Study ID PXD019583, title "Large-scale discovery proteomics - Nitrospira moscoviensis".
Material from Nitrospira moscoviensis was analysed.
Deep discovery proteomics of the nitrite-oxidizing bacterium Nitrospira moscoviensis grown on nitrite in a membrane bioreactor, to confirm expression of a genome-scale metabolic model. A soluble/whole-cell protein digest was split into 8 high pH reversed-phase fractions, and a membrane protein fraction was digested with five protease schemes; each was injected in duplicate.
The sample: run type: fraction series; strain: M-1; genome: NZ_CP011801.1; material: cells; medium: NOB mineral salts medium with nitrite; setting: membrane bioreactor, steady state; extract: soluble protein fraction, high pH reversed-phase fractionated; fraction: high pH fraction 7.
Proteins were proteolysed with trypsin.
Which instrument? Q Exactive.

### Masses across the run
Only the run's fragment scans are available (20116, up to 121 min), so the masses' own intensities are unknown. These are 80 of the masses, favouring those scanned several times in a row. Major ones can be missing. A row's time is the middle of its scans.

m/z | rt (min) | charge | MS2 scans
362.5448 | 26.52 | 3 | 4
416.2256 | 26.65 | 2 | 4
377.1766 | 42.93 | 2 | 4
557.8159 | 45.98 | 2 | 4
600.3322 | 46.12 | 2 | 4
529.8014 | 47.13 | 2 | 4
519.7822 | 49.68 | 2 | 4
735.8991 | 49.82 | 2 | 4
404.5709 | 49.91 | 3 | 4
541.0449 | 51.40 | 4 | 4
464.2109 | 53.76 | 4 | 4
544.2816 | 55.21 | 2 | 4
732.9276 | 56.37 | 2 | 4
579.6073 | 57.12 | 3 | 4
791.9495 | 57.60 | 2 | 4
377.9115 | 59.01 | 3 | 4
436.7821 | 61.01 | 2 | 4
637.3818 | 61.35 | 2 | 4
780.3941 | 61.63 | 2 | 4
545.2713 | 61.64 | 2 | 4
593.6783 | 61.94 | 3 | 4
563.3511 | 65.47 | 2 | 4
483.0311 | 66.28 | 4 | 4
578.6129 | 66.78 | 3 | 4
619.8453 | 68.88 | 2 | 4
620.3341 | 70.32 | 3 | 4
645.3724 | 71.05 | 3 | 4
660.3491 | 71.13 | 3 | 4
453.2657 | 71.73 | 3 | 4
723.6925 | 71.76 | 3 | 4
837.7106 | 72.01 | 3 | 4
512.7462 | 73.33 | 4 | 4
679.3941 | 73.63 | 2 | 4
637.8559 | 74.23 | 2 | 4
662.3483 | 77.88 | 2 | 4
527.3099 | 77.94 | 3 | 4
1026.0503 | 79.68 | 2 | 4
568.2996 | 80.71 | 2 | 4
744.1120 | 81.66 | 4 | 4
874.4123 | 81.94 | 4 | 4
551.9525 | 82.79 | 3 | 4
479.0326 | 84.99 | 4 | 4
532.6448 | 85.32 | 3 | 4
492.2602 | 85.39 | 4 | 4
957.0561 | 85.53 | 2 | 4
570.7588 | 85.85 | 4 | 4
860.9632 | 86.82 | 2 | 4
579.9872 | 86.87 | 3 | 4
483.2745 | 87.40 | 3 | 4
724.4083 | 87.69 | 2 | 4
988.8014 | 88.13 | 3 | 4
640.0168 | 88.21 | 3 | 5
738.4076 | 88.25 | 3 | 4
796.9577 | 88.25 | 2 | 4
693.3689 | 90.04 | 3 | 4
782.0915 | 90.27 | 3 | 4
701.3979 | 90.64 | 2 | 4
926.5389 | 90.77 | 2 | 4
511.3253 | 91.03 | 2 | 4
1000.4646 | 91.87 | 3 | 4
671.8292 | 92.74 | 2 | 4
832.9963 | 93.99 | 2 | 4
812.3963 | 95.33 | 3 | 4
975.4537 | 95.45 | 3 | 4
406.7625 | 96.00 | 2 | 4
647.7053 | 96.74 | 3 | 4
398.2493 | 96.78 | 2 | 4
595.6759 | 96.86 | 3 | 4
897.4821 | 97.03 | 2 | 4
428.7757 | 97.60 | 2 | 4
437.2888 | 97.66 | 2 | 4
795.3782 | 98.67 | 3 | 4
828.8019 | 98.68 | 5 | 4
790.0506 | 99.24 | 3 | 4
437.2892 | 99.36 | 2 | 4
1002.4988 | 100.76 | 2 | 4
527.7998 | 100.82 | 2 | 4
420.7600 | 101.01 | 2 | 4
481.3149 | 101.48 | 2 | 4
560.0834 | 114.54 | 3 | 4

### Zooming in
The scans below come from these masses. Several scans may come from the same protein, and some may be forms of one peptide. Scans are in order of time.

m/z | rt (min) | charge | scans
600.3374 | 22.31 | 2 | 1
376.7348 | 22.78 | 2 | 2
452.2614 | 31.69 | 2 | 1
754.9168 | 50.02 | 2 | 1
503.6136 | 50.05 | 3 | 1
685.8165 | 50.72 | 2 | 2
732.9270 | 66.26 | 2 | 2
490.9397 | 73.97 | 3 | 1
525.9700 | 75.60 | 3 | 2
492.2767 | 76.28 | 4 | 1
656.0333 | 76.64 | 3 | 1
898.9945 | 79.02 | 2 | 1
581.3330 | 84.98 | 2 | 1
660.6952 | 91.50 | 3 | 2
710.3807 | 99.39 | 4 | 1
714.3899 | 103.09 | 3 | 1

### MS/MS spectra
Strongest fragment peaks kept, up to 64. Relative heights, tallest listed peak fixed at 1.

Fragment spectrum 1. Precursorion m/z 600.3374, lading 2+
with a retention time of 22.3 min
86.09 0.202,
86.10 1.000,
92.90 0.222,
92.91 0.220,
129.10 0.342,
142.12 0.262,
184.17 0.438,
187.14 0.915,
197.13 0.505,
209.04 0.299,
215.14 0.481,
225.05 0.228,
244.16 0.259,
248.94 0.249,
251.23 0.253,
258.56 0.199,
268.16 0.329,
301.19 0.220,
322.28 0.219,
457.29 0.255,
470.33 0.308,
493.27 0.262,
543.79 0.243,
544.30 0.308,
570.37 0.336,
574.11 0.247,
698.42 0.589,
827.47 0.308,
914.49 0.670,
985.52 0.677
Fragment ions:
244.16	y2 +PK
570.37	y5 +GRL
698.42	y7 +GA
827.47	y8 +E
914.49	y9 +S
985.52	y10 +A
493.27	y10(2+)
543.79	y11(2+) +T
215.14	b2 +IT
129.10	y1-H2O
197.13	b2-H2O
268.16	b3-H2O
187.14	a2
86.10	imm L/I
544.30	y11(2+) 13C
Peptide call: ITASEGAGRLPK
How sure: firm, 99%
Runners-up: nothing close

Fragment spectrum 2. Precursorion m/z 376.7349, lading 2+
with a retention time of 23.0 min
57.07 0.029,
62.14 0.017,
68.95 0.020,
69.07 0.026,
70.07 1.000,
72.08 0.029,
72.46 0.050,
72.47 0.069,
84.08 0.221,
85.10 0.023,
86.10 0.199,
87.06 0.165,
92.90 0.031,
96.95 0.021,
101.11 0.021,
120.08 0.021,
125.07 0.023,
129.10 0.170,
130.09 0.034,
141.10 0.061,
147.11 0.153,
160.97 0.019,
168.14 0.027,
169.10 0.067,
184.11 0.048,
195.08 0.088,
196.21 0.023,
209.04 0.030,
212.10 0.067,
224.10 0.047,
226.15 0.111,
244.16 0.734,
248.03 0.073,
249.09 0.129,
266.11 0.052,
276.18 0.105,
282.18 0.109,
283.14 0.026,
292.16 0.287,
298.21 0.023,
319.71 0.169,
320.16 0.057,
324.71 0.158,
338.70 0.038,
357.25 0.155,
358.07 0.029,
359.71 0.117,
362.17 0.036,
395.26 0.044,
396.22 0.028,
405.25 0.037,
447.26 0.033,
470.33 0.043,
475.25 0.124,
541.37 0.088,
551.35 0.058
Fragment ions:
147.11	y1 +K
244.16	y2 +P
357.25	y3 +L
470.33	y4 +L
541.37	y5 +A
319.71	y6(2+) +P
212.10	b2 +NP
283.14	b3 +A
396.22	b4 +L
129.10	y1-H2O
130.09	y1-NH3
226.15	y2-H2O
195.08	b2-NH3
266.11	b3-NH3
87.06	a1
184.11	a2
141.10	internal PA-CO
169.10	internal PA
282.18	internal PAL
298.21	internal ALL
395.26	internal PALL
70.07	imm P
84.08	imm K-NH3
86.10	imm L/I
101.11	imm K
Peptide call: NPALLPK
How sure: firm, 99%
Runners-up: nothing close

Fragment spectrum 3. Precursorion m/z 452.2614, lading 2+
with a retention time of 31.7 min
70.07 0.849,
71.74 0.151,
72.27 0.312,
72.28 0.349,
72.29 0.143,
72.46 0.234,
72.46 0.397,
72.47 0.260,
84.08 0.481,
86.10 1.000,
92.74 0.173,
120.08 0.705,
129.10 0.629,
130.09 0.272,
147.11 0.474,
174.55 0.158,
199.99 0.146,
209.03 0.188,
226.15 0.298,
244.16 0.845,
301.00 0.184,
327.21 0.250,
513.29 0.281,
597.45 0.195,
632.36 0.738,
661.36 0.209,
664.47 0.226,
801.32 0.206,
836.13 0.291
Fragment ions:
147.11	y1 +K
244.16	y2 +P
327.21	b3 +RAV
513.29	b4 +W
129.10	y1-H2O
130.09	y1-NH3
226.15	y2-H2O
70.07	imm P
84.08	imm K-NH3
120.08	imm F
Peptide call: RAVWFPK
How sure: good, 95%
Runners-up: nothing close

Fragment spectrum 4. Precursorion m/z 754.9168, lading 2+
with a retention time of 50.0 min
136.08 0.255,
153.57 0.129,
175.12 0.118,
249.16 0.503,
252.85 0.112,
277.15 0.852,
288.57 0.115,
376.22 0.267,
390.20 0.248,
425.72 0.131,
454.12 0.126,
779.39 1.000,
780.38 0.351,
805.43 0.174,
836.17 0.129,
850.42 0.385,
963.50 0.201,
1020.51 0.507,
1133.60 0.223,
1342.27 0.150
Fragment ions:
175.12	y1 +R
779.39	y8
390.20	y8(2+)
850.42	y9 +A
425.72	y9(2+)
963.50	y10 +L
1020.51	y11 +G
1133.60	y12 +L
277.15	b2 +LY
376.22	b3 +V
249.16	a2
136.08	imm Y
Peptide call: LYVLGLAPAAHGGNR
How sure: good, 90%
Runners-up: nothing close

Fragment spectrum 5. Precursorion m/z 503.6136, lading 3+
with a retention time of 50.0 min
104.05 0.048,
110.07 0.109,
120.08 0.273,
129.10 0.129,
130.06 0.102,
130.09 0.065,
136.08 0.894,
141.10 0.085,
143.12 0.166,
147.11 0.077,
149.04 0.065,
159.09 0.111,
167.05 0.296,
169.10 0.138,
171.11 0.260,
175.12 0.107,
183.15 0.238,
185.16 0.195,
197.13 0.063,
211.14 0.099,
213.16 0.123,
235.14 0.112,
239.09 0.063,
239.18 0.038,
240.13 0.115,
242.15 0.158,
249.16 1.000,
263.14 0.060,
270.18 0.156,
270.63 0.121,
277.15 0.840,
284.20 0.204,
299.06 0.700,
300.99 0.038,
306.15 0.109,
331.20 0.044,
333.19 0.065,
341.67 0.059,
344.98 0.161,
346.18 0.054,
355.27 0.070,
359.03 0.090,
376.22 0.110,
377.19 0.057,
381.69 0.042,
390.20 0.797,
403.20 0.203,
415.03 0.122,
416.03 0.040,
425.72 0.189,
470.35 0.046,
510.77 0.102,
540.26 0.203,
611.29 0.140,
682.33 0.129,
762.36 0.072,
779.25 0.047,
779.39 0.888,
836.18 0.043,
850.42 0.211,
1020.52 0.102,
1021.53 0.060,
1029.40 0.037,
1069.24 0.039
Same neutral mass as scan 4, in a different charge state and at about the same time. Shared peaks include scan 4's b2, b3, y1, y8, y8(2+), y9, y9(2+) and y11.
Fragment ions:
175.12	y1 +R
346.18	y3 +GN
403.20	y4 +G
540.26	y5 +H
270.63	y5(2+)
611.29	y6 +A
306.15	y6(2+)
682.33	y7 +A
341.67	y7(2+)
779.39	y8 +P
390.20	y8(2+)
850.42	y9 +A
425.72	y9(2+)
1020.52	y11 +GL
510.77	y11(2+)
277.15	b2 +LY
376.22	b3 +V
762.36	y8-NH3
381.69	y8-NH3(2+)
249.16	a2
141.10	internal AP-CO
143.12	internal LG-CO
169.10	internal AP
171.11	internal LG
185.16	internal VL-CO
213.16	internal VL
235.14	internal YV-CO
240.13	internal APA
242.15	internal GLA
263.14	internal YV
270.18	internal VLG
284.20	internal LGL
377.19	internal PAAH
110.07	imm H
136.08	imm Y
Peptide call: LYVLGLAPAAHGGNR
How sure: firm, 99%
Runners-up: nothing close

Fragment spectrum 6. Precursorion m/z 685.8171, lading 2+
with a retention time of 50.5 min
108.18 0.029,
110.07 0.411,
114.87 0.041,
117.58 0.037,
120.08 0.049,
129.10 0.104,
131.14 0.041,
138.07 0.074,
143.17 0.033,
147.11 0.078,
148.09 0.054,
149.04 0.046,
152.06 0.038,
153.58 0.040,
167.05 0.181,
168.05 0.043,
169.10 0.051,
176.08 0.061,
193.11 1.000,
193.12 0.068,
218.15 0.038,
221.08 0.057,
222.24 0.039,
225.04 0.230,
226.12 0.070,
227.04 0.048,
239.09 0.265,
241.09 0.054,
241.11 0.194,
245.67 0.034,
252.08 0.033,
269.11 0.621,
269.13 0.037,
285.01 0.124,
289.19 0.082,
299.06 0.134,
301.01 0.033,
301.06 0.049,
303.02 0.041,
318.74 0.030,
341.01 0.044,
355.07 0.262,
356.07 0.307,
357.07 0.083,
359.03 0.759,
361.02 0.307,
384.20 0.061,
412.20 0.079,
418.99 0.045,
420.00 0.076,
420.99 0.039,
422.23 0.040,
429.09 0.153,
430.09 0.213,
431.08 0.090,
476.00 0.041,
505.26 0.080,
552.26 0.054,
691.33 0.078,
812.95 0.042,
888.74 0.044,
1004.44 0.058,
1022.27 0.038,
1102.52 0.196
Fragment ions:
147.11	y1 +K
218.15	y2 +A
289.19	y3 +A
505.26	y5 +TD
691.33	y6 +W
1102.52	y10
269.11	b2 +HM
129.10	y1-H2O
241.11	a2
226.12	internal PAG
412.20	internal PAGW
110.07	imm H
Peptide call: HMPAGWWTDAAK
How sure: firm, 99%
Runners-up: nothing close

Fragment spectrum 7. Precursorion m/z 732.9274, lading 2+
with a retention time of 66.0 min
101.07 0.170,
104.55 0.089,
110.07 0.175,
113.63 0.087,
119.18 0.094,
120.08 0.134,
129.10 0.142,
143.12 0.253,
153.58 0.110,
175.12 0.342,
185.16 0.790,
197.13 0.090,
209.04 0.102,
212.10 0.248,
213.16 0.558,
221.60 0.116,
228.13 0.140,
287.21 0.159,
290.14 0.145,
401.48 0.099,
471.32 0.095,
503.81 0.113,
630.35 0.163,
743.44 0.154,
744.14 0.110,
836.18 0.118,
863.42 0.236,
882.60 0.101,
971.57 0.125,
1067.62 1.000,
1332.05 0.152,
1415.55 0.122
Fragment ions:
175.12	y1 +R
290.14	y2 +D
743.44	y6
1067.62	y9 +PNL
213.16	b2 +LV
185.16	a2
212.10	internal PN
228.13	internal NL
101.07	imm Q
Peptide call: LVGQPNLLIQVDR
How sure: firm, 99%
Runners-up: nothing close

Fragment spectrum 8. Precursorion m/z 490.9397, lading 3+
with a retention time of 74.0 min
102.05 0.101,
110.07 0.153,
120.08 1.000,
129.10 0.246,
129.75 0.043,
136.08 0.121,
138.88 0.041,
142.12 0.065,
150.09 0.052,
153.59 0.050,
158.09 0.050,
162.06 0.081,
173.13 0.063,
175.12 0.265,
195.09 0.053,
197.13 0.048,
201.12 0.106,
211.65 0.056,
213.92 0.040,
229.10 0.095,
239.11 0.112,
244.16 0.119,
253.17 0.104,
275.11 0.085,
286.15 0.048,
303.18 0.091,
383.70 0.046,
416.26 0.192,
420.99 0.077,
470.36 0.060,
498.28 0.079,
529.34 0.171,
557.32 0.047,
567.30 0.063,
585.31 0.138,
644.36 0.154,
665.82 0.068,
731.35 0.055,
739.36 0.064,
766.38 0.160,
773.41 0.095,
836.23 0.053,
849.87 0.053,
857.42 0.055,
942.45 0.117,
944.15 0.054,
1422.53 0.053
Fragment ions:
175.12	y1 +R
303.18	y2 +Q
416.26	y3 +L
529.34	y4 +L
644.36	y5 +D
773.41	y6 +E
498.28	b4
585.31	b5 +S
158.09	y1-NH3
286.15	y2-NH3
253.17	b2-NH3
567.30	b5-H2O
557.32	a5
102.05	imm E
Peptide call: IRPMSLEDLLQR
How sure: firm, 99%
Runners-up: nothing close

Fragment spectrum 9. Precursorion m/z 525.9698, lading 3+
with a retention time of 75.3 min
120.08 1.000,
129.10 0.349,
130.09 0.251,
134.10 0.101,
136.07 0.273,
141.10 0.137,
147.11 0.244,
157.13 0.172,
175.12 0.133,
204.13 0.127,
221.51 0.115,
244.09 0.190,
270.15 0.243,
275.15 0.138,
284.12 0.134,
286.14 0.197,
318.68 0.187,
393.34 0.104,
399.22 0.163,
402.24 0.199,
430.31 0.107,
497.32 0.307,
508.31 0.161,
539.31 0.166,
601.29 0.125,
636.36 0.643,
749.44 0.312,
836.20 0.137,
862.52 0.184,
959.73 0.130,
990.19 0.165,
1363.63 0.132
Fragment ions:
175.12	y1 +R
402.24	y4 +GVA
539.31	y5 +H
270.15	y5(2+)
636.36	y6 +P
318.68	y6(2+)
749.44	y7 +L
862.52	y8 +L
601.29	b6
244.09	internal ADG
284.12	internal PAD
286.14	internal DGL
399.22	internal DGLL
120.08	imm F
Peptide call: FPADGLLLLPHGVAR
How sure: firm, 99%
Runners-up: nothing close

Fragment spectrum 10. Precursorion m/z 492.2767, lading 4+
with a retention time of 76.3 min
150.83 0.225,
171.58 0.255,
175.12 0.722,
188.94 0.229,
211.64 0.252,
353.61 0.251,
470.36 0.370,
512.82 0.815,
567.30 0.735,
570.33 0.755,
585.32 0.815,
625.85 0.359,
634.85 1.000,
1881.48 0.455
Fragment ions:
175.12	y1 +R
512.82	y8(2+)
570.33	y9(2+) +D
634.85	y10(2+) +E
585.32	b5
625.85	y10-H2O(2+)
567.30	b5-H2O
Peptide call: IRPMSLEDLLQREPIR
How sure: good, 90%
Runners-up: nothing close

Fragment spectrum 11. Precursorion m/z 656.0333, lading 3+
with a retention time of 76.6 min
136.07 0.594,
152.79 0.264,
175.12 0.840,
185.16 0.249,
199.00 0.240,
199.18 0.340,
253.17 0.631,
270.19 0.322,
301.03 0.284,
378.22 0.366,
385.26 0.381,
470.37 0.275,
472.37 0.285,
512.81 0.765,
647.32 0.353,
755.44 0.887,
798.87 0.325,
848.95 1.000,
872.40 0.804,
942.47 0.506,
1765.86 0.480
Fragment ions:
175.12	y1 +R
385.26	y3 +PI
512.81	y8(2+)
848.95	y14(2+)
270.19	b2 +IR
942.47	b8
253.17	b2-NH3
Peptide call: IRPMSLEDLLQREPIR
How sure: good, 90%
Runners-up: nothing close

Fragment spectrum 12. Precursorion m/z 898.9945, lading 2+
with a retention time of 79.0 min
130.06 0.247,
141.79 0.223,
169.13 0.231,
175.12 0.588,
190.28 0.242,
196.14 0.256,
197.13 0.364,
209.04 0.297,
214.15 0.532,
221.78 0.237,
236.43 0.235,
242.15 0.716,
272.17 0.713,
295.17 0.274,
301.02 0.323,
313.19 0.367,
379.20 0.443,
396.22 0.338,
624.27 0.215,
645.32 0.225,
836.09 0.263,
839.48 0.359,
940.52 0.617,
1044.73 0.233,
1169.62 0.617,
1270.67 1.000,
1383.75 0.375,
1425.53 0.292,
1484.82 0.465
Fragment ions:
175.12	y1 +R
839.48	y7
940.52	y8 +T
1169.62	y10 +TQ
1270.67	y11 +T
1383.75	y12 +I
1484.82	y13 +T
242.15	b2 +QL
313.19	b3 +A
295.17	b3-H2O
396.22	b4-H2O
214.15	a2
Peptide call: QLATITTQTGAFIIYR
How sure: firm, 99%
Runners-up: nothing close

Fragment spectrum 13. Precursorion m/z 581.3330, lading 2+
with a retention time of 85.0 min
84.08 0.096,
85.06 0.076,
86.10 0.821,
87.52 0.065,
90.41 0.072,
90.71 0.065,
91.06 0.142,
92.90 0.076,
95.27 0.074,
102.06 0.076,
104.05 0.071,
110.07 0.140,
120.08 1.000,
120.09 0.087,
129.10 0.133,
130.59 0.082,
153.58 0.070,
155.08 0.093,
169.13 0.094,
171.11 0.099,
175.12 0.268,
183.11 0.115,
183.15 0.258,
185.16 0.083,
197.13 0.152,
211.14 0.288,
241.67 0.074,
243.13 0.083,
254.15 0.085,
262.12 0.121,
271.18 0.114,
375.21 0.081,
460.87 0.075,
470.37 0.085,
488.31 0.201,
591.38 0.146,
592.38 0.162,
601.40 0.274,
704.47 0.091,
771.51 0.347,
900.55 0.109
Fragment ions:
175.12	y1 +R
488.31	y4 +SII
601.40	y5 +I
771.51	y7 +GI
900.55	y8 +E
262.12	b3 +GGF
271.18	y2-NH3
171.11	internal GI
86.10	imm L/I
102.06	imm E
120.08	imm F
Peptide call: GGFEGIISIIR
How sure: firm, 99%
Runners-up: nothing close

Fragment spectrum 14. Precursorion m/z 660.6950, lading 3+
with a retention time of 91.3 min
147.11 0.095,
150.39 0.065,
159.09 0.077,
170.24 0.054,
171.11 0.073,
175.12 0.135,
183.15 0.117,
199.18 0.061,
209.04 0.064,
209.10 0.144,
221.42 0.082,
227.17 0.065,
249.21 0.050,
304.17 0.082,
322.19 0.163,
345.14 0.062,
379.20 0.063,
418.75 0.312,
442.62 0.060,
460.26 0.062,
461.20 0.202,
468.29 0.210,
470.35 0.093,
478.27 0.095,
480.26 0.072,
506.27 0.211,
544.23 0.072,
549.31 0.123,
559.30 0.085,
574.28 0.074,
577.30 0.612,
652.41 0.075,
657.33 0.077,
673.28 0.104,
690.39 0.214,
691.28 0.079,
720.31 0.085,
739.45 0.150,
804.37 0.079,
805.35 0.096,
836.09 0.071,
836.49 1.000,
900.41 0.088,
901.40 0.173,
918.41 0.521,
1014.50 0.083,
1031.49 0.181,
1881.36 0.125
Fragment ions:
147.11	y1 +K
468.29	y4 +HAI
652.41	y6 +AL
739.45	y7 +S
836.49	y8 +P
418.75	y8(2+)
574.28	b5
804.37	b7 +TE
918.41	b8 +N
1031.49	b9 +L
657.33	b6-H2O
900.41	b8-H2O
901.40	b8-NH3
183.15	a2
199.18	internal LI-CO
209.10	internal HA
227.17	internal LI
322.19	internal ALH
345.14	internal TEN
461.20	internal PTFD
506.27	internal PSALH
577.30	internal PSALHA
691.28	internal PTFDTE
Peptide call: LPTFDTENLIPSALHAIK
How sure: firm, 99%
Runners-up: nothing close

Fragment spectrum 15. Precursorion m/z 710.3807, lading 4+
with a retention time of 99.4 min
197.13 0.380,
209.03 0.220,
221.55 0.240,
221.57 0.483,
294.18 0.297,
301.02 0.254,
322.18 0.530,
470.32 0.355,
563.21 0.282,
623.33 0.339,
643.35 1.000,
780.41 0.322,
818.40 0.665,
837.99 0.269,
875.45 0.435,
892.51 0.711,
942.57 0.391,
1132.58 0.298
Fragment ions:
294.18	y2 +FK
197.13	y3(2+) +V
1132.58	y9
818.40	y14(2+)
623.33	b6
892.51	b9 +GVL
Peptide call: AAFPHVGVLPVIGDVTMPERVEEVFK via the M+2 peak
How sure: tentative, 60%
Runners-up: nothing close

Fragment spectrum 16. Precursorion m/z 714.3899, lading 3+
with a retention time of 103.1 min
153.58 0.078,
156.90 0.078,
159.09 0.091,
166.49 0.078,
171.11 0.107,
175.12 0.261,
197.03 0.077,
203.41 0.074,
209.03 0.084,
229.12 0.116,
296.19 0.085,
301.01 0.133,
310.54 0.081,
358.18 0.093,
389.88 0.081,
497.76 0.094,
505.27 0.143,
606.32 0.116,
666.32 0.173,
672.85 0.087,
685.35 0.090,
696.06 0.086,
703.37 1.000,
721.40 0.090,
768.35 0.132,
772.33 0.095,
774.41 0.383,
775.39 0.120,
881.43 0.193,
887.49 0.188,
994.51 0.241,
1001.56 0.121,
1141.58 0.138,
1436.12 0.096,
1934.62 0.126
Fragment ions:
175.12	y1 +R
505.27	y5
606.32	y6 +T
703.37	y7 +P
774.41	y8 +A
887.49	y9 +L
768.35	b9
881.43	b10 +L
994.51	b11 +I
1141.58	b12 +F
685.35	y7-H2O
171.11	internal GL
229.12	internal LD
Peptide call: GPAAEGGLDLIFLLAPTSTAAR
How sure: good, 90%
Runners-up: nothing close

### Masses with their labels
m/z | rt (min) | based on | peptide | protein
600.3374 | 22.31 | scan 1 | ITASEGAGRLPK | Uncharacterized protein (A0A0K2G824)
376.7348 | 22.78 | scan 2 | NPALLPK | Uncharacterized protein (A0A0K2G824)
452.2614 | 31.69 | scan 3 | RAVWFPK | Radical SAM (Modular protein) (A0A0K2G7C9)
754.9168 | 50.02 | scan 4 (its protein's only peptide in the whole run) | LYVLGLAPAAHGGNR | Type-5 uracil-DNA glycosylase (A0A0K2G8C0) (rests on one peptide)
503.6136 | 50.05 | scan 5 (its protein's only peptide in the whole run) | LYVLGLAPAAHGGNR | Type-5 uracil-DNA glycosylase (A0A0K2G8C0) (rests on one peptide)
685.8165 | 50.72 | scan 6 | HMPAGWWTDAAK | Putative Cytochrome c (A0A0K2G980)
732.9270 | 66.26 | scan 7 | LVGQPNLLIQVDR | Putative Heavy metal efflux pump, CzcA family, Acriflavine resistance protein B (A0A0K2GCY9)
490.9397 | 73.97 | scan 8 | IRPMSLEDLLQR | epsC
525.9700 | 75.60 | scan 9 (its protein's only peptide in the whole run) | FPADGLLLLPHGVAR | Transmembrane protein (A0A0K2G7D0) (rests on one peptide)
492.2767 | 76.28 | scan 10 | IRPMSLEDLLQREPIR | epsC
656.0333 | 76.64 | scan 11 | IRPMSLEDLLQREPIR | epsC
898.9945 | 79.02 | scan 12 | QLATITTQTGAFIIYR | Putative Heavy metal efflux pump, CzcA family, Acriflavine resistance protein B (A0A0K2GCY9)
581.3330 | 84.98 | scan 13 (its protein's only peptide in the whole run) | GGFEGIISIIR | DUF3422 domain-containing protein (A0A0K2GH96) (rests on one peptide)
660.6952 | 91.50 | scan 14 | LPTFDTENLIPSALHAIK | Radical SAM (Modular protein) (A0A0K2G7C9)
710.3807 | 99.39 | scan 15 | AAFPHVGVLPVIGDVTMPERVEEVFK via the M+2 peak (uncertain) | epsC, if the peptide is right
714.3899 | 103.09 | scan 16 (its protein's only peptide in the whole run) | GPAAEGGLDLIFLLAPTSTAAR | trpA (rests on one peptide)

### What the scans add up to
- Scans 1 and 2: 2 peptides of Uncharacterized protein (NITMOv2_0568, A0A0K2G824). These scans cover residues 24-30 and 86-97 of its 122 residues.
- Scans 3 and 14: 2 peptides of Radical SAM (Modular protein) (NITMOv2_0404, A0A0K2G7C9). These scans cover residues 43-49 and 498-515 of its 637 residues.
- Scans 7 and 12: 2 peptides of Putative Heavy metal efflux pump, CzcA family, Acriflavine resistance protein B (NITMOv2_2410, A0A0K2GCY9). These scans cover residues 705-717 and 787-802 of its 1025 residues.
- Scans 8, 10 and 11: 2 peptides of Putative polysaccharide biosynthesis protein EpsC (epsC, A0A0K2GFY8). These scans cover residues 272-287 of its 633 residues. Scan 15 may belong here too.